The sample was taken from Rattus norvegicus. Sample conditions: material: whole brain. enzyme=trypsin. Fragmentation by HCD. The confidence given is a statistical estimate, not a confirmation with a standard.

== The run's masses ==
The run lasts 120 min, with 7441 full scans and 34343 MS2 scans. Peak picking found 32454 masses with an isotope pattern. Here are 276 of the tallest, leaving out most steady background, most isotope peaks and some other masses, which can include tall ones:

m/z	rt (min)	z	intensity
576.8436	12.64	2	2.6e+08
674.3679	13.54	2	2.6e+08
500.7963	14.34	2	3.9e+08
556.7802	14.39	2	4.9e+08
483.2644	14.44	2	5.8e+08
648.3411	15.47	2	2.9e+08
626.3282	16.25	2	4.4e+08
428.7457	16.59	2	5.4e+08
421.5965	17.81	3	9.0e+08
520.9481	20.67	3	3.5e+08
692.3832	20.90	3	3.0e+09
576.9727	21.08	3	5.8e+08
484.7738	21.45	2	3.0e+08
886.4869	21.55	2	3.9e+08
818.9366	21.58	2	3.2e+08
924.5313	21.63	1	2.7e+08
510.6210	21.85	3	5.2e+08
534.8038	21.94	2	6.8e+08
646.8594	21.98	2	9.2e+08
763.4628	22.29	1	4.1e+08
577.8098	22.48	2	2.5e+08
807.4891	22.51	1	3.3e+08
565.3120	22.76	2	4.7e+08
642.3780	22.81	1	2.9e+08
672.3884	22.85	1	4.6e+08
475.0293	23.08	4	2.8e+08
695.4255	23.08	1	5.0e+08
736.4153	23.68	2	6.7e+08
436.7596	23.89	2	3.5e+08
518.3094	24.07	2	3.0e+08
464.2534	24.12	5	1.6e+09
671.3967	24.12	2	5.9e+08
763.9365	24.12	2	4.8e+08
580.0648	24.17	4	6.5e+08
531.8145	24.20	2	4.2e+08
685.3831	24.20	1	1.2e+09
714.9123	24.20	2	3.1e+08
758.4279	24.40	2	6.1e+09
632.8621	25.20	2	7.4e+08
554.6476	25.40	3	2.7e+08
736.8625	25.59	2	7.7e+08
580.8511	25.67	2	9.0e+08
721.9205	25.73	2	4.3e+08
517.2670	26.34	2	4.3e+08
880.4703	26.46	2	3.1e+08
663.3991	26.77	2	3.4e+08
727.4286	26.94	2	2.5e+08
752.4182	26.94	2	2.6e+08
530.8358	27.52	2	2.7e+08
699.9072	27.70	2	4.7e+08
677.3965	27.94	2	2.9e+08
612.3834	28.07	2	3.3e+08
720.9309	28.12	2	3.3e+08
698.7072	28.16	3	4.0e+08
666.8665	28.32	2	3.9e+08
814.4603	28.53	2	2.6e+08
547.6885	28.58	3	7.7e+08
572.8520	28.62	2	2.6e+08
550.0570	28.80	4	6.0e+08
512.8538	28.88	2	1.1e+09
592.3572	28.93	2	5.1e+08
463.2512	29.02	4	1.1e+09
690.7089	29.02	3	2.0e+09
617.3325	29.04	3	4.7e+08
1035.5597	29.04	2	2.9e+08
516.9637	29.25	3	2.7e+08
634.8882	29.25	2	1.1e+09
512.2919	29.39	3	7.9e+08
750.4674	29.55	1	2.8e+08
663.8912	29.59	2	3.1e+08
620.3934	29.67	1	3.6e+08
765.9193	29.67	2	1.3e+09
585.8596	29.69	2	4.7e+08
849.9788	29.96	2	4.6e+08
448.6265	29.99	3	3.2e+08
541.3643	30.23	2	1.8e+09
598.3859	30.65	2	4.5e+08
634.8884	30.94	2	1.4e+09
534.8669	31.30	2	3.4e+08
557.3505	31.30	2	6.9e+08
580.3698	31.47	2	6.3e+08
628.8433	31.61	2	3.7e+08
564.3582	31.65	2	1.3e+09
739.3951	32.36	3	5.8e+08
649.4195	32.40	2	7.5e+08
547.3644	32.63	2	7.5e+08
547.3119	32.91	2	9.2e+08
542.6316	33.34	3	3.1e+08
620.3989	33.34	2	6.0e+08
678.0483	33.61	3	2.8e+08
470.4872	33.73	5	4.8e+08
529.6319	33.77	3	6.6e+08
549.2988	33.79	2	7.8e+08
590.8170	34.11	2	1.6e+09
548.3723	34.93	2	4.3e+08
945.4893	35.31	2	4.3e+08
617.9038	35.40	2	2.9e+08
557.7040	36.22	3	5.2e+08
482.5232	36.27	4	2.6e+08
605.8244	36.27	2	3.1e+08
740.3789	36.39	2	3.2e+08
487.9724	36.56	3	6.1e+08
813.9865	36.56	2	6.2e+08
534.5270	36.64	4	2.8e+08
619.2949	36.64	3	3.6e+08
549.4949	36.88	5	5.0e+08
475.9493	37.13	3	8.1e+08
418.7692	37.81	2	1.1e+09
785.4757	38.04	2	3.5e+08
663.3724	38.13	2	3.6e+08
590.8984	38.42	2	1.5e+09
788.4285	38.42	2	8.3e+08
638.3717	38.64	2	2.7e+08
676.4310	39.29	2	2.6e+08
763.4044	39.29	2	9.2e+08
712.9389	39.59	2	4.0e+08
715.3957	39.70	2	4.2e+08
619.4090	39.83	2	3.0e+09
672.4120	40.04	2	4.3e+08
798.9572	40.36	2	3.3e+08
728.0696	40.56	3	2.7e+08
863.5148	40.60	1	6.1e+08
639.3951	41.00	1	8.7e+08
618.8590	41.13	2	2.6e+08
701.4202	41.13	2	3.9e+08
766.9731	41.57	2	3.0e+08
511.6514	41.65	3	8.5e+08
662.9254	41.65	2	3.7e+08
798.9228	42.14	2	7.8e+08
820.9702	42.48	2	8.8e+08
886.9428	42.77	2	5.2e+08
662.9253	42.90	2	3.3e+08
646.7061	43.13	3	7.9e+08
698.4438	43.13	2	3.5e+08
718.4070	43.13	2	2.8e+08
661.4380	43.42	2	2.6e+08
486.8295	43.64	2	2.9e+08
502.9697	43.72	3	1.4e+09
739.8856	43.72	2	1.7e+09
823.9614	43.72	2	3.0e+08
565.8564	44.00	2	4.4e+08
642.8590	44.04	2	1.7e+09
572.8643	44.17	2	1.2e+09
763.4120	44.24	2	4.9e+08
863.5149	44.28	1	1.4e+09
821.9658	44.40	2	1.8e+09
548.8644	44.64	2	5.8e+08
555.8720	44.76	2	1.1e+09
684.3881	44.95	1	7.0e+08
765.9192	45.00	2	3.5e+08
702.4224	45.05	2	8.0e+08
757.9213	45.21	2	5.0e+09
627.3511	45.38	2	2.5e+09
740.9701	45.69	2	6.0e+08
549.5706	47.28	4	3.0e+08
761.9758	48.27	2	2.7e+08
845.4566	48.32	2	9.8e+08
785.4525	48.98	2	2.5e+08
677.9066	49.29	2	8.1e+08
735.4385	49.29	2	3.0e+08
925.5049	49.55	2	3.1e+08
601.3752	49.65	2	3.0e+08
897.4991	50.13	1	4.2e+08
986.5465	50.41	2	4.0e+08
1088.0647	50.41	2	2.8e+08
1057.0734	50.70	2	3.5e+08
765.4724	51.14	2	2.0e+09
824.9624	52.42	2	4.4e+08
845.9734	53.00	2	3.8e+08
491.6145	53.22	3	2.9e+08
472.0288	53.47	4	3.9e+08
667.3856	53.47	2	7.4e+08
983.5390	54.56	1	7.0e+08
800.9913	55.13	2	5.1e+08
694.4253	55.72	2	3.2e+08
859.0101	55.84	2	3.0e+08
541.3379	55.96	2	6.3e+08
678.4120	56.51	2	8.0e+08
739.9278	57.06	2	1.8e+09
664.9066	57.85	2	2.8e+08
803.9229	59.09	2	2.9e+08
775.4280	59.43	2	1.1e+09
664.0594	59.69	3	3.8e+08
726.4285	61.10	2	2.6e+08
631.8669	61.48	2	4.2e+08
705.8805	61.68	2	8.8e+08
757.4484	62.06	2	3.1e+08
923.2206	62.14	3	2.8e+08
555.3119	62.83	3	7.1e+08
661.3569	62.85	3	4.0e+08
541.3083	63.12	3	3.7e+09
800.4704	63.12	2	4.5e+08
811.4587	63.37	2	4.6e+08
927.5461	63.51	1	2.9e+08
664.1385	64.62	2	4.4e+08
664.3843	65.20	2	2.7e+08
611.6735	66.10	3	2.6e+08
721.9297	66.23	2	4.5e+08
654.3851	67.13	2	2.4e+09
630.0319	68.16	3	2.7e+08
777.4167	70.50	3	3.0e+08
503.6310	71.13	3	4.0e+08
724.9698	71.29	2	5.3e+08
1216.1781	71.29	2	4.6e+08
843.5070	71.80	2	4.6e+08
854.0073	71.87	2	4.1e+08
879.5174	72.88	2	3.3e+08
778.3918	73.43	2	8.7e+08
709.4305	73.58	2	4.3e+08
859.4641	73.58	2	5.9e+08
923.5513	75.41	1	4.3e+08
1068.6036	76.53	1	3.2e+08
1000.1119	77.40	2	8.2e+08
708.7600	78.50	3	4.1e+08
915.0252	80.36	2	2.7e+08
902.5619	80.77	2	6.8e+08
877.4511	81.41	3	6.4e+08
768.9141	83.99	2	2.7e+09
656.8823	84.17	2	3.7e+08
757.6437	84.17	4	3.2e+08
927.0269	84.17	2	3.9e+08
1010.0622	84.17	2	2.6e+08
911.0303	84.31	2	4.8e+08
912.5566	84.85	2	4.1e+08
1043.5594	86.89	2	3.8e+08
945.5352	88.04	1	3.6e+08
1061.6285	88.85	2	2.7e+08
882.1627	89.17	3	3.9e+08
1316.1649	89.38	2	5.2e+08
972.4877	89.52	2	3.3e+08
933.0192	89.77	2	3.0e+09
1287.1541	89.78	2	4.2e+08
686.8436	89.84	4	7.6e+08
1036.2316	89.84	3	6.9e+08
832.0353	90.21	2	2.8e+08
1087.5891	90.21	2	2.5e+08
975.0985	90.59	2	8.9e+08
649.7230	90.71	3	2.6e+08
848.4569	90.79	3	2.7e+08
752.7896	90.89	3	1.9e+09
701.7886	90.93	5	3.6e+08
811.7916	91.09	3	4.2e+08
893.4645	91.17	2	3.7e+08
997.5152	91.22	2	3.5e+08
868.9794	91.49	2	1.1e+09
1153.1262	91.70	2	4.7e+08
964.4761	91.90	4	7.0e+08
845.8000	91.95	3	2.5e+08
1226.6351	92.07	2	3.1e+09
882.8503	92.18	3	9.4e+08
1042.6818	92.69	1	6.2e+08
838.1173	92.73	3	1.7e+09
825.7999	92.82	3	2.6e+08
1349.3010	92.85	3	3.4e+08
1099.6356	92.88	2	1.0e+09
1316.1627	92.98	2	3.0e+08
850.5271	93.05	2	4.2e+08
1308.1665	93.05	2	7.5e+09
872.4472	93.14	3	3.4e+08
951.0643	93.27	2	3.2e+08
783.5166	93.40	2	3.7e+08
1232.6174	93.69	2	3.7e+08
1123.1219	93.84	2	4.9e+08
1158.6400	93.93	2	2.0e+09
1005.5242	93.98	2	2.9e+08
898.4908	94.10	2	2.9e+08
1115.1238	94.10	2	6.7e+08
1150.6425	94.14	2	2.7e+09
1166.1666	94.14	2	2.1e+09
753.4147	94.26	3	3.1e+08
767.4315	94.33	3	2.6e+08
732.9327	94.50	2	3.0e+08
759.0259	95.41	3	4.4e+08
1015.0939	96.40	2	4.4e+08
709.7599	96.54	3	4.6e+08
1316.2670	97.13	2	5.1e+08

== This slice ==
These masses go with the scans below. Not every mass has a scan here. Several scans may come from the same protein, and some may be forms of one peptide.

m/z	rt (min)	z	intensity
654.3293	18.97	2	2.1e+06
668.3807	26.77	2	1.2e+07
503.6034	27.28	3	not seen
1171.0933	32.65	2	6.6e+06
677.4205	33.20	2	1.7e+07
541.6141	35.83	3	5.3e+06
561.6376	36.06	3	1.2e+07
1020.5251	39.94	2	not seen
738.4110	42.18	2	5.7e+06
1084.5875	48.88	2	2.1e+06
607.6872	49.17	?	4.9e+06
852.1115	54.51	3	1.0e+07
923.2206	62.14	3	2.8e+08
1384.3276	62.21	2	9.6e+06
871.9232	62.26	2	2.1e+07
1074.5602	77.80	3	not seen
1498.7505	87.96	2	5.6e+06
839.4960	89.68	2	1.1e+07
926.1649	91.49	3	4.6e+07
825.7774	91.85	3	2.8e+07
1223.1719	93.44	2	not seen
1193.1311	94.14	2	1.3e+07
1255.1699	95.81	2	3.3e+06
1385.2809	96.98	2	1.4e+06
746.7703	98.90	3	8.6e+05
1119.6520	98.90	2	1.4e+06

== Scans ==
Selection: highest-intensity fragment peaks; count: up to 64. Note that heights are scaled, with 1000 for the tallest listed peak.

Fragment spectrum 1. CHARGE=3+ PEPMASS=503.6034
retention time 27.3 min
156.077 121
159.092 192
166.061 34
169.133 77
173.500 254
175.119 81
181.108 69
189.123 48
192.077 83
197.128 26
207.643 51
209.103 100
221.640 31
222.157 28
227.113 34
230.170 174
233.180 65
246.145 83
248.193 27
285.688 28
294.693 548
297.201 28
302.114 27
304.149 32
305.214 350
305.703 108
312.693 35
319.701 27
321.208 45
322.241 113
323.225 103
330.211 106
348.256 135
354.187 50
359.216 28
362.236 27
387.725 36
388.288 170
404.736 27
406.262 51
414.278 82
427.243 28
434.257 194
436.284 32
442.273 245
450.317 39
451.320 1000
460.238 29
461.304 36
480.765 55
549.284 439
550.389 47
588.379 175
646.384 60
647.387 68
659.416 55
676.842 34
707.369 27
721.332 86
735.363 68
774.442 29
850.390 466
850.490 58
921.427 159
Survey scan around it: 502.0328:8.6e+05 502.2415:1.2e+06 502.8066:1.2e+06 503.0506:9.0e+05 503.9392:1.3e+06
Assignments: 451.320 [y1+], 588.379 [y2+], 294.693 [y2++], 659.416 [y3+], 330.211 [y3++], 774.442 [y4+], 387.725 [y4++], 480.765 [y5++], 434.257 [b1+], 549.284 [b2+], 735.363 [b3+], 850.390 [b4+], 921.427 [b5+], 406.262 [a1+], 707.369 [a3+], 181.108 [int AH-CO], 209.103 [int AH], 302.114 [int DW], 159.092 [imm W], 305.214 [tag ion]
Likeliest peptide: [+304.2071]-EDWDAHK[+304.2071]
Confidence: 99%
Source protein: Apical junction component 1 homolog (Ajm1, D3ZTF0)

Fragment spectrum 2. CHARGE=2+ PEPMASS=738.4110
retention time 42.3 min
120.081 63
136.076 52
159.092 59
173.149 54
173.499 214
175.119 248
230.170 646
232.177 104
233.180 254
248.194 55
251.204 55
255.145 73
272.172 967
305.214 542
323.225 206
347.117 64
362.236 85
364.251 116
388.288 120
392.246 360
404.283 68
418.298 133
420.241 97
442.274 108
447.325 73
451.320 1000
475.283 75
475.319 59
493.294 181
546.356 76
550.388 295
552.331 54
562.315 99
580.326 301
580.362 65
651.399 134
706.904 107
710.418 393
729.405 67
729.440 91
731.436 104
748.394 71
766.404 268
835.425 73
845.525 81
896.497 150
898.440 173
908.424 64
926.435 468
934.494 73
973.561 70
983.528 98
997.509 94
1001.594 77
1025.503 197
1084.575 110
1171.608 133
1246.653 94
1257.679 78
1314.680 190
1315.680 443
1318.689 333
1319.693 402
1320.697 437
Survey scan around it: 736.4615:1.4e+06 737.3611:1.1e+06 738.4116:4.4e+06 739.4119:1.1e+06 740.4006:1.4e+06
Assignments: 451.320 [y1+], 550.388 [y2+], 710.418 [y3+], 896.497 [y4+], 983.528 [y5+], 1084.575 [y6+], 392.246 [b1+], 493.294 [b2+], 580.326 [b3+], 766.404 [b4+], 926.435 [b5+], 1025.503 [b6+], 475.283 [b2-H2O+], 562.315 [b3-H2O+], 748.394 [b4-H2O+], 908.424 [b5-H2O+], 364.251 [a1+], 552.331 [a3+], 898.440 [a5+], 997.509 [a6+], 729.405 [parent-H2O++], 159.092 [imm W], 305.214 [tag ion]
Likeliest peptide: [+304.2071]-STSWC[+57.0215]VK[+304.2071]
Confidence: 99%
Source protein: Sortilin-related VPS10 domain containing receptor 2 (Sorcs2, D3ZW09)

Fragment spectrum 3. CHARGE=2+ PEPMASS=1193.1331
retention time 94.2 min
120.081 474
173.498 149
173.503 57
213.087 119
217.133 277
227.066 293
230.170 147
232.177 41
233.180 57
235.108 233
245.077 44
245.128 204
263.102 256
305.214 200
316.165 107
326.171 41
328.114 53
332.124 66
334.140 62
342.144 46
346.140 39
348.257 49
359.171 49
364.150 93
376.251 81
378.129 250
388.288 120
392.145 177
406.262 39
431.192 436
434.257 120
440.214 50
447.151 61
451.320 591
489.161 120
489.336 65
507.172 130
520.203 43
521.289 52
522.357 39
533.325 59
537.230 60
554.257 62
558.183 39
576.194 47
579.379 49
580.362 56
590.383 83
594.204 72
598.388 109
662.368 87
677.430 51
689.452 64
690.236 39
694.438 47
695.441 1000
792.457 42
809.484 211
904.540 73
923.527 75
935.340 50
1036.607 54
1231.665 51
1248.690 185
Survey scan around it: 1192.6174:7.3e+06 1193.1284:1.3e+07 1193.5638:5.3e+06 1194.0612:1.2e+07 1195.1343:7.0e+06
Assignments: 451.320 [y1+], 580.362 [y2+], 434.257 [b1+], 521.289 [b2+], 406.262 [a1+], 305.214 [tag ion]
Likeliest peptide: [+304.2071]-ESWLTGEEIEDIVEK[+304.2071]
Confidence: 55%
Source protein: IQ motif containing GTPase activating protein 2 (Iqgap2, A0A8I6AM38), if the peptide is right

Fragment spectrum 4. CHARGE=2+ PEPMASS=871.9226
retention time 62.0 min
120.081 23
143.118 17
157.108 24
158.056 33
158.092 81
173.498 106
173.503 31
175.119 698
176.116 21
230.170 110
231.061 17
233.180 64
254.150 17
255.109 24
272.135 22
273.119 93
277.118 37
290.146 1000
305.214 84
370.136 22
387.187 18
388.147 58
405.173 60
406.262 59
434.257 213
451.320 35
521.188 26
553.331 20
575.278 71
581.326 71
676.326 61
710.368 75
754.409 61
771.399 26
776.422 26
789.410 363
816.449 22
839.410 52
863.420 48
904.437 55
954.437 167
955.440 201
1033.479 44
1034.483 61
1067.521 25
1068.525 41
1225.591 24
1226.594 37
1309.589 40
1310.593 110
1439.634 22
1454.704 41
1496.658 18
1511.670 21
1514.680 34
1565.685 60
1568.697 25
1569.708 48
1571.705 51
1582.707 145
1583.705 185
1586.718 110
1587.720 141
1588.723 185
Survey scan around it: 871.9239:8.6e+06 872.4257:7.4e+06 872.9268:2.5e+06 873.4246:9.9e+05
Assignments: 175.119 [y1+], 290.146 [y2+], 405.173 [y3+], 575.278 [y5+], 676.326 [y6+], 789.410 [y7+], 904.437 [y8+], 1033.479 [y9+], 1309.589 [y11+], 434.257 [b1+], 581.326 [b2+], 710.368 [b3+], 839.410 [b4+], 954.437 [b5+], 1067.521 [b6+], 1225.591 [b8+], 157.108 [y1-H2O+], 158.092 [y1-NH3+], 272.135 [y2-H2O+], 273.119 [y2-NH3+], 388.147 [y3-NH3+], 771.399 [y7-H2O+], 406.262 [a1+], 553.331 [a2+], 231.061 [int DD], 277.118 [int FE], 387.187 [int DLTG], 521.188 [int FEED], 120.081 [imm F], 305.214 [tag ion], 955.440 [b5+ 13C]
Likeliest peptide: [+304.2071]-EFEEDLTGIDDR
Confidence: 99%
Source protein: Retinol-binding protein 1 (Rbp1, P02696)

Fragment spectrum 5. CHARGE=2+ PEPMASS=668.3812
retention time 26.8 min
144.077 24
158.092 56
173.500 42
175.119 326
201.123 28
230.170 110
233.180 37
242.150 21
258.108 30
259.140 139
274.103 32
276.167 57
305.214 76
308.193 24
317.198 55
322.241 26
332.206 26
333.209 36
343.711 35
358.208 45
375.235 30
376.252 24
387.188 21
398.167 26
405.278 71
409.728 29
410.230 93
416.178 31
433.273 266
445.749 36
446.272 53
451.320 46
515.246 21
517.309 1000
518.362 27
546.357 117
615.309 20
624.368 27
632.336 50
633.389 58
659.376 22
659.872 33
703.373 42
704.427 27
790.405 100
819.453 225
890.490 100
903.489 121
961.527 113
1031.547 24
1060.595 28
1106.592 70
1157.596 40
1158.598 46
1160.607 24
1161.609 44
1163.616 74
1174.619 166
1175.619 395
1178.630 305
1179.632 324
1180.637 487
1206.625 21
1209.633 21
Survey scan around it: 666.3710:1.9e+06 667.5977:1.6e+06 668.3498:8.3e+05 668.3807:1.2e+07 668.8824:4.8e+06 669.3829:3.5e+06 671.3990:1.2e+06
Assignments: 175.119 [y1+], 276.167 [y2+], 375.235 [y3+], 446.272 [y4+], 517.309 [y5+], 632.336 [y6+], 703.373 [y7+], 790.405 [y8+], 903.489 [y9+], 433.273 [b1+], 546.357 [b2+], 633.389 [b3+], 704.427 [b4+], 819.453 [b5+], 890.490 [b6+], 961.527 [b7+], 1060.595 [b8+], 158.092 [y1-NH3+], 259.140 [y2-NH3+], 358.208 [y3-NH3+], 615.309 [y6-NH3+], 405.278 [a1+], 518.362 [a2+], 659.376 [parent-H2O++], 659.872 [parent-NH3++], 201.123 [int LS], 242.150 [int AAV], 258.108 [int ADA], 274.103 [int SAD], 387.188 [int LSAD], 305.214 [tag ion]
Likeliest peptide: [+304.2071]-QLSADAAVTR
Confidence: 99%
Source protein: RCG59981 (Elfn2, A6HSL8)

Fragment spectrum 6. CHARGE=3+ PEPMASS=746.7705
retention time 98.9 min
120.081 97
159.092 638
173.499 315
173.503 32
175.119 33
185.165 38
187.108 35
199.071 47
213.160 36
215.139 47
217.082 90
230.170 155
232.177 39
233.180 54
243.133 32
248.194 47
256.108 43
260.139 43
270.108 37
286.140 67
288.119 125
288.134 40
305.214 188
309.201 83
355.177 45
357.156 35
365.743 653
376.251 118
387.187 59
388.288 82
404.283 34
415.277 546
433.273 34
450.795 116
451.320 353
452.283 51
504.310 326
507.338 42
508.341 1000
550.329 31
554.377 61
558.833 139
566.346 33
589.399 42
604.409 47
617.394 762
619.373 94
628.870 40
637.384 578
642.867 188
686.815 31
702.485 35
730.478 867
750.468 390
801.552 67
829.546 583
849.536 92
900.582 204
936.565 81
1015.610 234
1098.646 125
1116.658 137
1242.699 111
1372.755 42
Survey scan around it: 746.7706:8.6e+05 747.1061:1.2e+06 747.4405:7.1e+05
Assignments: 451.320 [y1+], 508.341 [y2+], 637.384 [y3+], 750.468 [y4+], 849.536 [y5+], 936.565 [y6+], 376.251 [b1+], 504.310 [b2+], 617.394 [b3+], 730.478 [b4+], 829.546 [b5+], 900.582 [b6+], 1015.610 [b7+], 1116.658 [b8+], 619.373 [y3-H2O+], 1098.646 [b8-H2O+], 589.399 [a3+], 702.485 [a4+], 801.552 [a5+], 185.165 [int LV-CO], 187.108 [int SV], 199.071 [int DT-H2O], 213.160 [int LV], 215.139 [int LE-CO], 217.082 [int DT], 243.133 [int LE], 260.139 [int TW-CO], 270.108 [int ADT-H2O], 286.140 [int VAD], 288.119 [int ADT], 288.134 [int TW], 387.187 [int VADT], 159.092 [imm W], 305.214 [tag ion]
Likeliest peptide: [+304.2071]-AQILVADTWSVLEGK[+304.2071]
Confidence: 99%
Source protein: Queuosine 5'-phosphate N-glycosylase/hydrolase (Qng1, A6KAK3)

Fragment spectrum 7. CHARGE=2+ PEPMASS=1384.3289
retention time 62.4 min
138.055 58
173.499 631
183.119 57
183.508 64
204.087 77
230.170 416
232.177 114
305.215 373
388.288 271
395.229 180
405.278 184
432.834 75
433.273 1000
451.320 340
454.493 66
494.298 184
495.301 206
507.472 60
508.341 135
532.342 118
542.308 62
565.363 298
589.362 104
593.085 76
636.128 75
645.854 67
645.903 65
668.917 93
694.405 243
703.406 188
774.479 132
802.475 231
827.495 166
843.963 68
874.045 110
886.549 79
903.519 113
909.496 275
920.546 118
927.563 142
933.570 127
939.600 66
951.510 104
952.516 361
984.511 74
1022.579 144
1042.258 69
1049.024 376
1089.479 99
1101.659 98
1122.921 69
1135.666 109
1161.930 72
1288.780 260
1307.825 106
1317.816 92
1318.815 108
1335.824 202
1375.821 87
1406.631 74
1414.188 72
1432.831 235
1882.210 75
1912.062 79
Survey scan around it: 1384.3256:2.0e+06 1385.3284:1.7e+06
Assignments: 451.320 [y1+], 508.341 [y2+], 565.363 [y3+], 694.405 [y4+], 909.496 [y6+], 1022.579 [y7+], 1135.666 [y8+], 1432.831 [y11+], 433.273 [b1+], 532.342 [b2+], 589.362 [b3+], 703.406 [b4+], 802.475 [b5+], 903.519 [b6+], 1335.824 [b7+], 1317.816 [b7-H2O+], 405.278 [a1+], 774.479 [a5+], 1307.825 [a7+], 1375.821 [parent-NH3++], 305.215 [tag ion], 1318.815 [b7-H2O+ 13C]
Likeliest peptide: [+304.2071]-QVGNVTK[+304.2071]PTVIISQEGGK[+304.2071]
Confidence: 99%
Source protein: Fatty acid-binding protein, brain (Fabp7, P55051)

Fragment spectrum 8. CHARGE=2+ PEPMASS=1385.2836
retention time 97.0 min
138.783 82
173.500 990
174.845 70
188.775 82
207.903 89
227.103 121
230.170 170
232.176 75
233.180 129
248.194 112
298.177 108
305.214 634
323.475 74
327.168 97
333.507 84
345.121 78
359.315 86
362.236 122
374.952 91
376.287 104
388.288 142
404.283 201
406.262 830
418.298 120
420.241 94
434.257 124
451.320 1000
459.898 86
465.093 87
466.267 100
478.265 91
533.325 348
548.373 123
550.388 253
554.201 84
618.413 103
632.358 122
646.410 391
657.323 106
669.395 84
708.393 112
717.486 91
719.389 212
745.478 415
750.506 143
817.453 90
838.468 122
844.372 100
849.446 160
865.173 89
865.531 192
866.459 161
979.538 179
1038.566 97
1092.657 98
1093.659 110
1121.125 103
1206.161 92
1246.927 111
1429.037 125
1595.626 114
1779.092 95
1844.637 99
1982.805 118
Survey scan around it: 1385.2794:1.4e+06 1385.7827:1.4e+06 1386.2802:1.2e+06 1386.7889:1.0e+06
Assignments: 451.320 [y1+], 550.388 [y2+], 750.506 [y4+], 865.531 [y5+], 1092.657 [y7+], 406.262 [b1+], 632.358 [b3+], 719.389 [b4+], 866.459 [b5+], 979.538 [b6+], 838.468 [a5+], 305.214 [tag ion], 1093.659 [y7+ 13C]
Likeliest peptide: [+304.2071]-TPESFLGPSASSLVNLDSLVK[+304.2071]
Confidence: 99%
Source protein: Epsin-3 (Epn3, Q4V882)

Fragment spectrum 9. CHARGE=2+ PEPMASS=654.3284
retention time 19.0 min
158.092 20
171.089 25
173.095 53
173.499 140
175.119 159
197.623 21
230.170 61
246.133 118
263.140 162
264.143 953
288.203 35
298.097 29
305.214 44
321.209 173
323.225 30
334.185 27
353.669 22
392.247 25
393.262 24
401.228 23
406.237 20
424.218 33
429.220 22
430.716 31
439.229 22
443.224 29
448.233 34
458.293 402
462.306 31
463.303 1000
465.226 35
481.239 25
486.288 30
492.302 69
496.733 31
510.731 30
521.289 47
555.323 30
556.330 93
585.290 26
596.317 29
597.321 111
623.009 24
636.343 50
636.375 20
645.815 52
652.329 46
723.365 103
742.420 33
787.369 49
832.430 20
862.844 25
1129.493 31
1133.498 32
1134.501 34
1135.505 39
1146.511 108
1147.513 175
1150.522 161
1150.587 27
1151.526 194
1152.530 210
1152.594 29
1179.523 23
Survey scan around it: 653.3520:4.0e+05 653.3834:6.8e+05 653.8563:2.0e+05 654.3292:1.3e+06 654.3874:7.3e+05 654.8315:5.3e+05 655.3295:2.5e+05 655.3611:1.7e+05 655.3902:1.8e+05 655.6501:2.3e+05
Assignments: 175.119 [y1+], 288.203 [y2+], 448.233 [y3+], 585.290 [y4+], 787.369 [y6+], 392.247 [b1+], 521.289 [b2+], 652.329 [b3+], 723.365 [b4+], 430.716 [b5++], 510.731 [b6++], 158.092 [y1-NH3+], 645.815 [parent-NH3++], 305.214 [tag ion]
Likeliest peptide: [+304.2071]-SEMAHC[+57.0215]LR
Confidence: 90%
Source protein: Probable proton-coupled zinc antiporter SLC30A3 (Slc30a3, Q6QIX3)

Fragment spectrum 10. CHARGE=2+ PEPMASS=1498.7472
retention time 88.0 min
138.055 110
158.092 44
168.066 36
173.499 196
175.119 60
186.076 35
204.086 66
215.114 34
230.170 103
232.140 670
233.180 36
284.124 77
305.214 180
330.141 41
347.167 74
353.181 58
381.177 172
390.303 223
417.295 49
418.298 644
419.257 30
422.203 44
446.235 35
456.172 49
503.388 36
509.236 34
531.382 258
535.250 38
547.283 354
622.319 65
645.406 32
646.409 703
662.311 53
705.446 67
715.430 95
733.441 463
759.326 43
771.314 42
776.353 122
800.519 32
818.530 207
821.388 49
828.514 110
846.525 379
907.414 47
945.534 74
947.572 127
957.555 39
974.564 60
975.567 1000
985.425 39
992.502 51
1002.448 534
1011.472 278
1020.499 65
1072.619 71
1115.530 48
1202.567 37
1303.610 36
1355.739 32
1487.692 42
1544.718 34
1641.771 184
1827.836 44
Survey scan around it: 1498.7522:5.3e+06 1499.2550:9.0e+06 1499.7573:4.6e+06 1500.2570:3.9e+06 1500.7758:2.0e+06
Assignments: 175.119 [y1+], 232.140 [y2+], 347.167 [y3+], 446.235 [y4+], 547.283 [y5+], 662.311 [y6+], 776.353 [y7+], 1002.448 [y9+], 1115.530 [y10+], 1202.567 [y11+], 1303.610 [y12+], 1487.692 [y14+], 1544.718 [y15+], 1641.771 [y16+], 821.388 [y16++], 1827.836 [y18+], 1011.472 [y20++], 418.298 [b1+], 531.382 [b2+], 646.409 [b3+], 733.441 [b4+], 846.525 [b5+], 975.567 [b6+], 1072.619 [b7+], 1355.739 [b10+], 158.092 [y1-NH3+], 215.114 [y2-NH3+], 330.141 [y3-NH3+], 759.326 [y7-NH3+], 985.425 [y9-NH3+], 715.430 [b4-H2O+], 828.514 [b5-H2O+], 957.555 [b6-H2O+], 390.303 [a1+], 503.388 [a2+], 705.446 [a4+], 818.530 [a5+], 947.572 [a6+], 284.124 [int PGE], 381.177 [int EPPG], 456.172 [int PEND], 535.250 [int PPGEPG], 305.214 [tag ion]
Likeliest peptide: [+304.2071]-LLDSLEPPGEPGPSTSIPENDTVDGR
Confidence: 99%
Source protein: RCG52996, isoform CRA_a (Tfg, Q6AYR1)

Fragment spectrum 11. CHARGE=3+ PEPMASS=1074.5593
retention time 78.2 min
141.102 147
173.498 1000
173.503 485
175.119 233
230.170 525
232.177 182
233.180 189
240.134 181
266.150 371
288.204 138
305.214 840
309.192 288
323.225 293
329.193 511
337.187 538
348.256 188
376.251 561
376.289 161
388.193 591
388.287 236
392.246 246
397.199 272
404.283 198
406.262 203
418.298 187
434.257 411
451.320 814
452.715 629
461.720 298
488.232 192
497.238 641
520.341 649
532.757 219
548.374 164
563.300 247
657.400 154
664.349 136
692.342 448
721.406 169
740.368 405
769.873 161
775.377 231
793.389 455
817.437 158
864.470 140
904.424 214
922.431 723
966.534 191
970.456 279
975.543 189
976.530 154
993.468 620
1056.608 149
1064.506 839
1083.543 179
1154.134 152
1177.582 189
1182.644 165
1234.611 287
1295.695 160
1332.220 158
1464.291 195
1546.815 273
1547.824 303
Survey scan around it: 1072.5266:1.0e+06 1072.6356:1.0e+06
Assignments: 451.320 [y1+], 922.431 [b6+], 993.468 [b7+], 1064.506 [b8+], 1177.582 [b9+], 904.424 [b6-H2O+], 305.214 [tag ion]
Likeliest peptide: [+304.2071]-C[+57.0215]EGGVDAALQYAK[+304.2071]DM[+15.9949]ARYM[+15.9949]K[+304.2071]
Confidence: 90%
Source protein: Rho GTPase activating protein 45 (Arhgap45, A0ABK0L8V3)

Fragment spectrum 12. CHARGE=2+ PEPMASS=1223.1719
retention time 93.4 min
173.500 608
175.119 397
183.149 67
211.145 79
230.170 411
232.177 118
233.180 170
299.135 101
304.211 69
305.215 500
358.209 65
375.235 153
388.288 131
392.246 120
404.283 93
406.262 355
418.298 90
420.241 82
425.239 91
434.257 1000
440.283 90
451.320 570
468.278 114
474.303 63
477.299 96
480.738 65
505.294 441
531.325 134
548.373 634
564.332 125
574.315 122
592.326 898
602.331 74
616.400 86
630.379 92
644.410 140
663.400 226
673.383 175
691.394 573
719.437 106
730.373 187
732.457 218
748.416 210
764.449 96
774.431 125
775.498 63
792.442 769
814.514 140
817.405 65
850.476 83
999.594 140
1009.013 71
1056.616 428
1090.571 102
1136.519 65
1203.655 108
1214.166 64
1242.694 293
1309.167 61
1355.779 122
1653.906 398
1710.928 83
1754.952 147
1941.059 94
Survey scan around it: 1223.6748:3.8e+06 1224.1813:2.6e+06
Assignments: 175.119 [y1+], 375.235 [y3+], 474.303 [y4+], 531.325 [y5+], 644.410 [y6+], 814.514 [y8+], 999.594 [y10+], 1056.616 [y11+], 1242.694 [y12+], 1355.779 [y13+], 1653.906 [y16+], 1754.952 [y17+], 1941.059 [y19+], 434.257 [b1+], 505.294 [b2+], 592.326 [b3+], 691.394 [b4+], 792.442 [b5+], 1090.571 [b8+], 1203.655 [b9+], 358.209 [y3-NH3+], 574.315 [b3-H2O+], 673.383 [b4-H2O+], 774.431 [b5-H2O+], 406.262 [a1+], 477.299 [a2+], 564.332 [a3+], 663.400 [a4+], 764.449 [a5+], 1214.166 [parent-H2O++], 299.135 [int PSN], 305.215 [tag ion]
Likeliest peptide: [+304.2071]-EASVTPSNLWGGQGLLGVSIR
Confidence: 99%
Source protein: Golgi reassembly-stacking protein 2 (Gorasp2, Q9R064)

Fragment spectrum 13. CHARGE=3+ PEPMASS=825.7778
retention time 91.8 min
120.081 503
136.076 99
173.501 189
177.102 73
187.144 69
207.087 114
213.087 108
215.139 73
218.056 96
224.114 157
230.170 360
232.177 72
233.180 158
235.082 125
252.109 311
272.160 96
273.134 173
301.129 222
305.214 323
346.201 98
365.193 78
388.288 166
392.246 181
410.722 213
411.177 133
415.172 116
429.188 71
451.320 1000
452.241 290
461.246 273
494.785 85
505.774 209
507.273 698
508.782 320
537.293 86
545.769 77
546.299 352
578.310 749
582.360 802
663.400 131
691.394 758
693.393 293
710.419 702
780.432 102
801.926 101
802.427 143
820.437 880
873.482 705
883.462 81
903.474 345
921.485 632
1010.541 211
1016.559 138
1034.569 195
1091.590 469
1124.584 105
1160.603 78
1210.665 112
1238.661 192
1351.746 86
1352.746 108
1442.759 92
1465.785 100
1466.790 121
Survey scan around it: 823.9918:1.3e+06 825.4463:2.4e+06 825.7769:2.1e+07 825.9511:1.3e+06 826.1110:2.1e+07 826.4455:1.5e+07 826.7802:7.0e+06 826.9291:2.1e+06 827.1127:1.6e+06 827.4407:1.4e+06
Assignments: 451.320 [y1+], 582.360 [y2+], 710.419 [y3+], 873.482 [y4+], 1010.541 [y5+], 505.774 [y5++], 1124.584 [y6+], 392.246 [b1+], 507.273 [b2+], 578.310 [b3+], 691.394 [b4+], 820.437 [b5+], 921.485 [b6+], 1034.569 [b7+], 1091.590 [b8+], 1238.661 [b9+], 1351.746 [b10+], 1465.785 [b11+], 801.926 [b12++], 883.462 [b13++], 693.393 [y3-NH3+], 802.427 [b5-H2O+], 903.474 [b6-H2O+], 1016.559 [b7-H2O+], 663.400 [a4+], 1210.665 [a9+], 187.144 [int TL-CO], 215.139 [int TL], 224.114 [int NH-CO], 252.109 [int NH], 272.160 [int TLG], 273.134 [int HY-CO], 301.129 [int HY], 365.193 [int LNH], 415.172 [int NHY], 429.188 [int HYQ], 120.081 [imm F], 136.076 [imm Y], 305.214 [tag ion], 1352.746 [b10+ 13C], 1466.790 [b11+ 13C]
Likeliest peptide: [+304.2071]-SDALETLGFLNHYQMK[+304.2071]
Confidence: 99%
Source protein: Heterogeneous nuclear ribonucleoprotein L (Hnrnpl, F1LQ48)

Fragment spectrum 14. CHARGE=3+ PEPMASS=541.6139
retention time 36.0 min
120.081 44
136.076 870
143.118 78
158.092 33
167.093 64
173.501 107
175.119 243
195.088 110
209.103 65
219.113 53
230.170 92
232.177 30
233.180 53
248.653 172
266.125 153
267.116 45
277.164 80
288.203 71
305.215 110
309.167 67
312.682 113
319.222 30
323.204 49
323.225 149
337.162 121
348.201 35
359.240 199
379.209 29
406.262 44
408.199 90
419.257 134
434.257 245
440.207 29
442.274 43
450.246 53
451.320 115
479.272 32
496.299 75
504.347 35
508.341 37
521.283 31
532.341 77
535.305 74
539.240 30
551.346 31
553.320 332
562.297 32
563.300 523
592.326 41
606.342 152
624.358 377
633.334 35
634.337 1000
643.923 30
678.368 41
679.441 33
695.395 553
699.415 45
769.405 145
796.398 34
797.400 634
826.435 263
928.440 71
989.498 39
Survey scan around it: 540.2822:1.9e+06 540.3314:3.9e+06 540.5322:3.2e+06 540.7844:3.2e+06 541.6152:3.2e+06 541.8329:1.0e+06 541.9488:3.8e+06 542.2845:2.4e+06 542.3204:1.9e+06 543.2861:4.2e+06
Assignments: 175.119 [y1+], 288.203 [y2+], 359.240 [y3+], 496.299 [y4+], 248.653 [y4++], 553.320 [y5+], 277.164 [y5++], 624.358 [y6+], 312.682 [y6++], 695.395 [y7+], 348.201 [y7++], 826.435 [y8+], 989.498 [y9+], 434.257 [b1+], 563.300 [b2+], 634.337 [b3+], 797.400 [b4+], 928.440 [b5+], 158.092 [y1-NH3+], 479.272 [y4-NH3+], 678.368 [y7-NH3+], 406.262 [a1+], 535.305 [a2+], 606.342 [a3+], 769.405 [a4+], 167.093 [int GH-CO], 195.088 [int GH], 209.103 [int HA], 266.125 [int AGH], 337.162 [int AAGH], 379.209 [int GHAL], 136.076 [imm Y], 305.215 [tag ion]
Likeliest peptide: [+304.2071]-EEAYMAAGHALR
Confidence: 99%
Source protein: RCG59981 (Elfn2, A6HSL8)

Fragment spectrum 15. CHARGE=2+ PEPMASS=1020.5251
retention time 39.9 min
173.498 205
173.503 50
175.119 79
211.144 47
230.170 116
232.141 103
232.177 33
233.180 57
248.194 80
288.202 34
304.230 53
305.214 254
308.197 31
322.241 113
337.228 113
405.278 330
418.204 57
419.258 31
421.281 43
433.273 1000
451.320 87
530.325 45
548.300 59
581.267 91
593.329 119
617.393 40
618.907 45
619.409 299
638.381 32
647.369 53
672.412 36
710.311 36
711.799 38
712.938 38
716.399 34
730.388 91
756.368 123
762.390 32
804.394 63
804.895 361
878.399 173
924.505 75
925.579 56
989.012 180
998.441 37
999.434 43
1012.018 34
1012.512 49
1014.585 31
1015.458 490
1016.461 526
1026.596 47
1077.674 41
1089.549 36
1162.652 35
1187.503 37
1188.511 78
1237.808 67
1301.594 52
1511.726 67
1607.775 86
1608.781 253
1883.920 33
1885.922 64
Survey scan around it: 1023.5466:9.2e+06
Assignments: 175.119 [y1+], 232.141 [y2+], 418.204 [y4+], 581.267 [y5+], 710.311 [y6+], 878.399 [y8+], 1015.458 [y9+], 1187.503 [y11+], 1607.775 [y15+], 804.394 [y15++], 433.273 [b1+], 530.325 [b2+], 1162.652 [b8+], 405.278 [a1+], 1012.018 [parent-NH3++], 308.197 [int PPL], 421.281 [int PPLL], 593.329 [int PPLLGD], 305.214 [tag ion], 1012.512 [parent-NH3++ 13C], 1016.461 [y9+ 13C]
Likeliest peptide: [+304.2071]-QPPLLGDHPAEYGEGR
Confidence: 99%
Source protein: Heterogeneous nuclear ribonucleoprotein L (Hnrnpl, F1LQ48)

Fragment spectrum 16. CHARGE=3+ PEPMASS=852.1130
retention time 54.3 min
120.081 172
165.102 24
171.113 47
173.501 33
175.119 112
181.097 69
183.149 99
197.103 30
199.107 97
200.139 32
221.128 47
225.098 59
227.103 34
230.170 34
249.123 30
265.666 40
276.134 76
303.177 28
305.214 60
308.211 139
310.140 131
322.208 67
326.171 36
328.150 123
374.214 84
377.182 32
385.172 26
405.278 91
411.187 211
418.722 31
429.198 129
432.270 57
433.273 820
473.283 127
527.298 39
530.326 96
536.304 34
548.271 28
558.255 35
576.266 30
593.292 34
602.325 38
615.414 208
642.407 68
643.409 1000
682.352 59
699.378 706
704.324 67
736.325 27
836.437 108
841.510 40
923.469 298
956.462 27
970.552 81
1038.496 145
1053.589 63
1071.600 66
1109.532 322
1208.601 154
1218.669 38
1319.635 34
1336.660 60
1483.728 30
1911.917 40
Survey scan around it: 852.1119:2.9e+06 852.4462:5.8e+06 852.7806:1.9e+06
Assignments: 175.119 [y1+], 303.177 [y2+], 374.214 [y3+], 473.283 [y4+], 602.325 [y5+], 699.378 [y6+], 836.437 [y7+], 418.722 [y7++], 923.469 [y8+], 1038.496 [y9+], 1109.532 [y10+], 1208.601 [y11+], 1336.660 [y12+], 1483.728 [y13+], 1911.917 [y17+], 956.462 [y17++], 433.273 [b1+], 530.326 [b2+], 643.409 [b3+], 841.510 [b5+], 970.552 [b6+], 1071.600 [b7+], 1218.669 [b8+], 682.352 [y6-NH3+], 1319.635 [y12-NH3+], 1053.589 [b7-H2O+], 405.278 [a1+], 615.414 [a3+], 171.113 [int VA], 181.097 [int PT-H2O], 197.103 [int SH-CO], 199.107 [int PT], 221.128 [int TF-CO], 225.098 [int SH], 227.103 [int PE], 249.123 [int TF], 276.134 [int FQ], 310.140 [int PTE-H2O], 326.171 [int PEV], 328.150 [int PTE], 377.182 [int TFQ], 429.198 [int PTET], 576.266 [int PTETF], 704.324 [int PTETFQ], 120.081 [imm F], 305.214 [tag ion]
Likeliest peptide: [+304.2071]-QPIPTETFQVADSHPEVAQR
Confidence: 99%
Source protein: Semaphorin-7A (Sema7a, A6J4Y5)

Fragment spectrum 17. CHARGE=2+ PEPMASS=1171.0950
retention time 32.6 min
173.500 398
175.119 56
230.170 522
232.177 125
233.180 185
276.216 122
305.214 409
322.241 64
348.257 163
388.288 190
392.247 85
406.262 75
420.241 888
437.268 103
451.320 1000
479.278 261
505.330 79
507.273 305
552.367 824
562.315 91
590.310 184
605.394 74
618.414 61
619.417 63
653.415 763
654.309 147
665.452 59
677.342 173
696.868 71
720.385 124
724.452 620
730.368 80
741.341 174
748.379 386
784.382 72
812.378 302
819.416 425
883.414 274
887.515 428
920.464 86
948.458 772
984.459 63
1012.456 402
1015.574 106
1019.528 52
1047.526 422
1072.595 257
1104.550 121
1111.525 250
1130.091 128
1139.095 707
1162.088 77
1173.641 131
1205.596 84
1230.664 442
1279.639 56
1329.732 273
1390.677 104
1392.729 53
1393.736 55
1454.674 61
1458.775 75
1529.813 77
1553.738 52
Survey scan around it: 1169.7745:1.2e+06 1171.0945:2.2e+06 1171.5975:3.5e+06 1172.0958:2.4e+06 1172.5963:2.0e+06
Assignments: 451.320 [y1+], 552.367 [y2+], 653.415 [y3+], 724.452 [y4+], 887.515 [y5+], 1015.574 [y6+], 1072.595 [y7+], 1173.641 [y8+], 1230.664 [y9+], 1329.732 [y10+], 1458.775 [y11+], 1529.813 [y12+], 420.241 [b1+], 507.273 [b2+], 654.309 [b3+], 741.341 [b4+], 812.378 [b5+], 883.414 [b6+], 1012.456 [b7+], 1111.525 [b8+], 1454.674 [b12+], 590.310 [b3-CH4SO+], 677.342 [b4-CH4SO+], 748.379 [b5-CH4SO+], 819.416 [b6-CH4SO+], 948.458 [b7-CH4SO+], 1047.526 [b8-CH4SO+], 1104.550 [b9-CH4SO+], 1205.596 [b10-CH4SO+], 1390.677 [b12-CH4SO+], 1553.738 [b13-CH4SO+], 392.247 [a1+], 479.278 [a2+], 784.382 [a5+], 984.459 [a7+], 1139.095 [parent-CH4SO++], 1162.088 [parent-H2O++], 305.214 [tag ion]
Likeliest peptide: [+304.2071]-DSM[+15.9949]SAAEVGTGQYATTK[+304.2071]
Confidence: 99%
Source protein: Erythrocyte membrane protein band 4.1-like 3 (Epb41l3, A6KF70)

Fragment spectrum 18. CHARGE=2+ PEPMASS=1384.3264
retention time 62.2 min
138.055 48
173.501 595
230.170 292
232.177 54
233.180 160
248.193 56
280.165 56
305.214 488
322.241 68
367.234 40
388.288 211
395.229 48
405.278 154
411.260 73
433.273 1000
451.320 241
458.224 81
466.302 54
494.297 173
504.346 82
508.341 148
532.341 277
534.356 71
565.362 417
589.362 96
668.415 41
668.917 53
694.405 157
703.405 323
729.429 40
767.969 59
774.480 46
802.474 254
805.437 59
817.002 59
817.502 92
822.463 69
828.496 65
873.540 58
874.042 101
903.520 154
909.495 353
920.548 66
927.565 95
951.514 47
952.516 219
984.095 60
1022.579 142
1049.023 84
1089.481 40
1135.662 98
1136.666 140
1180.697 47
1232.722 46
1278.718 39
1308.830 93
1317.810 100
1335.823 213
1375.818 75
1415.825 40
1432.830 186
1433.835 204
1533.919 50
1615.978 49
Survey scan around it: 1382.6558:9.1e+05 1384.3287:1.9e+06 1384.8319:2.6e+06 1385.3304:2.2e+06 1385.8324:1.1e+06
The same precursor as scan 7 and at about the same time. Shared peaks include scan 7's y1+, y2+, y3+, y4+, y6+, y7+, y8+ and y11+.
Assignments: 451.320 [y1+], 508.341 [y2+], 565.362 [y3+], 694.405 [y4+], 822.463 [y5+], 909.495 [y6+], 1022.579 [y7+], 1135.662 [y8+], 1432.830 [y11+], 433.273 [b1+], 532.341 [b2+], 589.362 [b3+], 703.405 [b4+], 802.474 [b5+], 903.520 [b6+], 1335.823 [b7+], 1533.919 [b9+], 817.002 [b10++], 873.540 [b11++], 805.437 [y5-NH3+], 1317.810 [b7-H2O+], 1615.978 [b10-NH3+], 405.278 [a1+], 504.346 [a2+], 774.480 [a5+], 1375.818 [parent-NH3++], 411.260 [int PTVI], 458.224 [int ISQE], 534.356 [int TK[+304.2071]], 305.214 [tag ion], 817.502 [b10++ 13C], 874.042 [b11++ 13C], 1433.835 [y11+ 13C]
Likeliest peptide: [+304.2071]-QVGNVTK[+304.2071]PTVIISQEGGK[+304.2071]
Confidence: 99%
Source protein: Fatty acid-binding protein, brain (Fabp7, P55051)

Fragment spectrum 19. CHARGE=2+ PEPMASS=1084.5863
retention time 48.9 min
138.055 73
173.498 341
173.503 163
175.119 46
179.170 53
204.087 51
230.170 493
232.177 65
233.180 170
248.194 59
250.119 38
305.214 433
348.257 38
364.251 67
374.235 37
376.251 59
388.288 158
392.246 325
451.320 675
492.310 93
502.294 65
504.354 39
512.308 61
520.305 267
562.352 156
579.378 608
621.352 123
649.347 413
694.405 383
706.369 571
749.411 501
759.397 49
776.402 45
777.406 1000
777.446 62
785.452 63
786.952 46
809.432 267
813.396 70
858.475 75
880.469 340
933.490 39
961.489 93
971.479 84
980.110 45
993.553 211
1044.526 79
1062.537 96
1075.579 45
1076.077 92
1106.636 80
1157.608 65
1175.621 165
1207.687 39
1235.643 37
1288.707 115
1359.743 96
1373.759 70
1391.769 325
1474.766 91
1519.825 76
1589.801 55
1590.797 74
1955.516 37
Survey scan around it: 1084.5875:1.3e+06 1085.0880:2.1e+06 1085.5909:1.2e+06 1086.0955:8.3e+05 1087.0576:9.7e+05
Assignments: 451.320 [y1+], 579.378 [y2+], 694.405 [y3+], 809.432 [y4+], 880.469 [y5+], 993.553 [y6+], 1106.636 [y7+], 1207.687 [y8+], 1391.769 [y10+], 1519.825 [y12+], 392.246 [b1+], 520.305 [b2+], 649.347 [b3+], 706.369 [b4+], 777.406 [b5+], 961.489 [b7+], 1062.537 [b8+], 1175.621 [b9+], 1288.707 [b10+], 1359.743 [b11+], 1474.766 [b12+], 1589.801 [b13+], 562.352 [y2-NH3+], 1373.759 [y10-H2O+], 502.294 [b2-H2O+], 759.397 [b5-H2O+], 1044.526 [b8-H2O+], 1157.608 [b9-H2O+], 364.251 [a1+], 492.310 [a2+], 621.352 [a3+], 749.411 [a5+], 933.490 [a7+], 1075.579 [parent-H2O++], 1076.077 [parent-NH3++], 512.308 [int PSTLL], 305.214 [tag ion], 1590.797 [b13+ 13C]
Likeliest peptide: [+304.2071]-SQEGAPSTLLADDQK[+304.2071]
Confidence: 99%
Source protein: non-specific serine/threonine protein kinase (Ttbk1, A0A8I5ZQS3)

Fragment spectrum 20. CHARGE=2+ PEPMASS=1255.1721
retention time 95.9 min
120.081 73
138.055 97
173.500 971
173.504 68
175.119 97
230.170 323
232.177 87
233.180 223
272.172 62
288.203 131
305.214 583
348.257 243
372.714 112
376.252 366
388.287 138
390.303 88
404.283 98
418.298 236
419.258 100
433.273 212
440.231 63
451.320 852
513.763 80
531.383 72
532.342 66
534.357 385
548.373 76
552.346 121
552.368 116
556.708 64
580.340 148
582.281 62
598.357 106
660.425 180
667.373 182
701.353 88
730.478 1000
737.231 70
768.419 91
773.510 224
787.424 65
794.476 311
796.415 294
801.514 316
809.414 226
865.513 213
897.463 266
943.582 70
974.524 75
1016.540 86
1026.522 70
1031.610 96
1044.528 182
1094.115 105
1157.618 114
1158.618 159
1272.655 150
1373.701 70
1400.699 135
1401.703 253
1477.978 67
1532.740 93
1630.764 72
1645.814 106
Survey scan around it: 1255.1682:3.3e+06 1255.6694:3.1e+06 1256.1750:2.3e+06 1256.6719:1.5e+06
Assignments: 451.320 [y1+], 598.357 [y2+], 794.476 [y4+], 865.513 [y5+], 376.252 [b1+], 433.273 [b2+], 580.340 [b3+], 667.373 [b4+], 796.415 [b5+], 897.463 [b6+], 1044.528 [b7+], 1157.618 [b8+], 1400.699 [b10+], 534.357 [y2-CH4SO+], 730.478 [y4-CH4SO+], 801.514 [y5-CH4SO+], 1026.522 [b7-H2O+], 348.257 [a1+], 552.346 [a3+], 768.419 [a5+], 1016.540 [a7+], 120.081 [imm F], 305.214 [tag ion], 1158.618 [b8+ 13C]
Likeliest peptide: [+304.2071]-AGFSETFLNEMIAPVM[+15.9949]K[+304.2071]
Confidence: 99%
Source protein: Prenylcysteine oxidase 1 (Pcyox1, Q99ML5)

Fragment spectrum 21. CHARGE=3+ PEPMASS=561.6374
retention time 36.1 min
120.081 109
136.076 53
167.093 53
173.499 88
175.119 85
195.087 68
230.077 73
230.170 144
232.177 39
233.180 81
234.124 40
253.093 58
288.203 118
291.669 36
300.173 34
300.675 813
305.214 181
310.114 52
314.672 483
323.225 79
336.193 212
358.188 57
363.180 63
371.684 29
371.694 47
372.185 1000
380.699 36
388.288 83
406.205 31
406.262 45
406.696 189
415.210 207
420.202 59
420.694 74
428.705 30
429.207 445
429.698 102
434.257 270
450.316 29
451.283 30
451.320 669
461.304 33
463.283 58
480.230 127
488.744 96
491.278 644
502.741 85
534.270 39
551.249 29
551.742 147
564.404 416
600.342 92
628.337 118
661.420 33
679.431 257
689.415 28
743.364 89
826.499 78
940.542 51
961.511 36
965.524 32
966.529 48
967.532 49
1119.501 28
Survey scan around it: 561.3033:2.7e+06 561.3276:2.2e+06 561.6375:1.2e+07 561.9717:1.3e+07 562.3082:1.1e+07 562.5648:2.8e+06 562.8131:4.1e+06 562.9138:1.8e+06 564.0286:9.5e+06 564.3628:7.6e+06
Assignments: 451.320 [y1+], 564.404 [y2+], 679.431 [y3+], 826.499 [y4+], 940.542 [y5+], 434.257 [b1+], 491.278 [b2+], 628.337 [b3+], 314.672 [b3++], 743.364 [b4+], 372.185 [b4++], 429.207 [b5++], 502.741 [b6++], 1119.501 [b7+], 661.420 [y3-H2O+], 363.180 [b4-H2O++], 420.202 [b5-H2O++], 420.694 [b5-NH3++], 551.249 [b7-H2O++], 551.742 [b7-NH3++], 406.262 [a1+], 463.283 [a2+], 600.342 [a3+], 167.093 [int GH-CO], 195.087 [int GH], 230.077 [int DN], 253.093 [int HD], 310.114 [int GHD], 120.081 [imm F], 305.214 [tag ion]
Likeliest peptide: [+304.2071]-EGHDNFDLK[+304.2071]
Confidence: 99%
Source protein: Zinc finger FYVE-type containing 19 (Zfyve19, A0A8I6GL48)

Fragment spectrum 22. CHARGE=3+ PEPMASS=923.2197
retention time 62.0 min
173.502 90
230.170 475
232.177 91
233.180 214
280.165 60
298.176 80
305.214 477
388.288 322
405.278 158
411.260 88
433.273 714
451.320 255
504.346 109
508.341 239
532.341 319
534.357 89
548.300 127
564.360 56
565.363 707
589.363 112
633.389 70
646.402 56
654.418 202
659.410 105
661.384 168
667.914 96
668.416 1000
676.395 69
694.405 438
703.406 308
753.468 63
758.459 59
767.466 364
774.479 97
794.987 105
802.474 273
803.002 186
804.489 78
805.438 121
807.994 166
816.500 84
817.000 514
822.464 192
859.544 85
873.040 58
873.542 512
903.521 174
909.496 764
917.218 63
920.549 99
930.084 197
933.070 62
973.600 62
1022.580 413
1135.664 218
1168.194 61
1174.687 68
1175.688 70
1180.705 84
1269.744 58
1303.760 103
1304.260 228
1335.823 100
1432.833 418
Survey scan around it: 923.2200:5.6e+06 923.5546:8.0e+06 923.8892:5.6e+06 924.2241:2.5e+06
The same neutral mass as scan 18, in a different charge state and at about the same time. The peaks in common include scan 18's y2+, y3+, y4+, y5+, y6+, y7+, y8+ and y11+.
Assignments: 451.320 [y1+], 508.341 [y2+], 565.363 [y3+], 694.405 [y4+], 822.464 [y5+], 909.496 [y6+], 1022.580 [y7+], 1135.664 [y8+], 1432.833 [y11+], 933.070 [y12++], 1168.194 [y17++], 433.273 [b1+], 532.341 [b2+], 589.363 [b3+], 703.406 [b4+], 802.474 [b5+], 903.521 [b6+], 1335.823 [b7+], 668.416 [b7++], 767.466 [b9++], 817.000 [b10++], 873.542 [b11++], 930.084 [b12++], 973.600 [b13++], 676.395 [y4-H2O+], 805.438 [y5-NH3+], 659.410 [b7-H2O++], 758.459 [b9-H2O++], 807.994 [b10-H2O++], 405.278 [a1+], 504.346 [a2+], 774.479 [a5+], 917.218 [parent-H2O+++], 280.165 [int PTV-H2O], 298.176 [int PTV], 411.260 [int PTVI], 534.357 [int TK[+304.2071]], 305.214 [tag ion]
Likeliest peptide: [+304.2071]-QVGNVTK[+304.2071]PTVIISQEGGK[+304.2071]
Confidence: 99%
Source protein: Fatty acid-binding protein, brain (Fabp7, P55051)

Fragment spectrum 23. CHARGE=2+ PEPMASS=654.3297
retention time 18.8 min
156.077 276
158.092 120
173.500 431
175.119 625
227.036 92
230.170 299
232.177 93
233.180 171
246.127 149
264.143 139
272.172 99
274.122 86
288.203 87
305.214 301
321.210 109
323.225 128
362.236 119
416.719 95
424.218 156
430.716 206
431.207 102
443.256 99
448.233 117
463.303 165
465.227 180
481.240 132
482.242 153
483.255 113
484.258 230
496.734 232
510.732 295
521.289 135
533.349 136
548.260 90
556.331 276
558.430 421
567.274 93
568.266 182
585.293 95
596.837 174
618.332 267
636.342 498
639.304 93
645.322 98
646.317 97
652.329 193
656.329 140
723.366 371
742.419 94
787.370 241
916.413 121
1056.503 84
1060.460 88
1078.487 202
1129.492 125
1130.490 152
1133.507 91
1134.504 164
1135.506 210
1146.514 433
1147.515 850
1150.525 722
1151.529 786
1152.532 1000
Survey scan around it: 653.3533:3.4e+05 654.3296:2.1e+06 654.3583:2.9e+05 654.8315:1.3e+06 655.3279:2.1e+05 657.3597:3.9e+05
Same precursor as scan 9 and at about the same time. Recurring here: scan 9's b4+, b5++, b6++, y1+, y2+, y3+, y4+ and y6+.
Assignments: 175.119 [y1+], 288.203 [y2+], 448.233 [y3+], 585.293 [y4+], 656.329 [y5+], 787.370 [y6+], 916.413 [y7+], 521.289 [b2+], 652.329 [b3+], 723.366 [b4+], 430.716 [b5++], 510.732 [b6++], 567.274 [b7++], 158.092 [y1-NH3+], 431.207 [y3-NH3+], 568.266 [y4-NH3+], 639.304 [y5-NH3+], 645.322 [parent-H2O++], 305.214 [tag ion]
Likeliest peptide: [+304.2071]-SEMAHC[+57.0215]LR
Confidence: 99%
Source protein: Probable proton-coupled zinc antiporter SLC30A3 (Slc30a3, Q6QIX3)

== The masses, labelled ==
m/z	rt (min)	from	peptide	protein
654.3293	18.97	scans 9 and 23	[+304.2071]-SEMAHC[+57.0215]LR	Slc30a3
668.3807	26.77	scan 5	[+304.2071]-QLSADAAVTR	Elfn2
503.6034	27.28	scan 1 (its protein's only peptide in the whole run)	[+304.2071]-EDWDAHK[+304.2071]	Ajm1 (rests on one peptide)
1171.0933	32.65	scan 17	[+304.2071]-DSM[+15.9949]SAAEVGTGQYATTK[+304.2071]	Epb41l3
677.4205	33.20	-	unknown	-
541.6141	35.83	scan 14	[+304.2071]-EEAYMAAGHALR	Elfn2
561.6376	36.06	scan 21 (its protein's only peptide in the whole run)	[+304.2071]-EGHDNFDLK[+304.2071]	Zfyve19 (rests on one peptide)
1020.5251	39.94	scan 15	[+304.2071]-QPPLLGDHPAEYGEGR	Hnrnpl
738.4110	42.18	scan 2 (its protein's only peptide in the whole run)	[+304.2071]-STSWC[+57.0215]VK[+304.2071]	Sorcs2 (rests on one peptide)
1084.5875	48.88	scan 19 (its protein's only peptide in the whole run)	[+304.2071]-SQEGAPSTLLADDQK[+304.2071]	Ttbk1 (rests on one peptide)
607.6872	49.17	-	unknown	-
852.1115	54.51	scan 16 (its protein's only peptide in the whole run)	[+304.2071]-QPIPTETFQVADSHPEVAQR	Sema7a (rests on one peptide)
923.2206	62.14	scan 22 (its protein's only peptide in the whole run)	[+304.2071]-QVGNVTK[+304.2071]PTVIISQEGGK[+304.2071]	Fabp7 (rests on one peptide)
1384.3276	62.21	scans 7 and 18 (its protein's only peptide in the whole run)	[+304.2071]-QVGNVTK[+304.2071]PTVIISQEGGK[+304.2071]	Fabp7 (rests on one peptide)
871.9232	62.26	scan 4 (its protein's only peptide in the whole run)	[+304.2071]-EFEEDLTGIDDR	Rbp1 (rests on one peptide)
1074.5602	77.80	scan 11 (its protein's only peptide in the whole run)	[+304.2071]-C[+57.0215]EGGVDAALQYAK[+304.2071]DM[+15.9949]ARYM[+15.9949]K[+304.2071]	Arhgap45 (rests on one peptide)
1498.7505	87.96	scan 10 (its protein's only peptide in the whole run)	[+304.2071]-LLDSLEPPGEPGPSTSIPENDTVDGR	Tfg (rests on one peptide)
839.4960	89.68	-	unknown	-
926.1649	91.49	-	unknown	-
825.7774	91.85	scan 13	[+304.2071]-SDALETLGFLNHYQMK[+304.2071]	Hnrnpl
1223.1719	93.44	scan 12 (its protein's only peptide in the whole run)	[+304.2071]-EASVTPSNLWGGQGLLGVSIR	Gorasp2 (rests on one peptide)
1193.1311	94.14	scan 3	[+304.2071]-ESWLTGEEIEDIVEK[+304.2071] (uncertain)	Iqgap2, if the peptide is right
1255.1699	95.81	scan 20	[+304.2071]-AGFSETFLNEMIAPVM[+15.9949]K[+304.2071]	Pcyox1
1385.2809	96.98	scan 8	[+304.2071]-TPESFLGPSASSLVNLDSLVK[+304.2071]	Epn3
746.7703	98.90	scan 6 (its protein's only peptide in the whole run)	[+304.2071]-AQILVADTWSVLEGK[+304.2071]	Qng1 (rests on one peptide)
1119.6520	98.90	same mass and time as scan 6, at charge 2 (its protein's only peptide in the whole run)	[+304.2071]-AQILVADTWSVLEGK[+304.2071]	Qng1 (rests on one peptide)

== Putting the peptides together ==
- Scans 5 and 14: 2 peptides of RCG59981 (Elfn2, A6HSL8). These scans cover residues 617-626 and 782-793 of its 881 residues.
- Scans 13 and 15: 2 peptides of Heterogeneous nuclear ribonucleoprotein L (Hnrnpl, F1LQ48). These scans cover residues 303-318 and 587-602 of its 623 residues.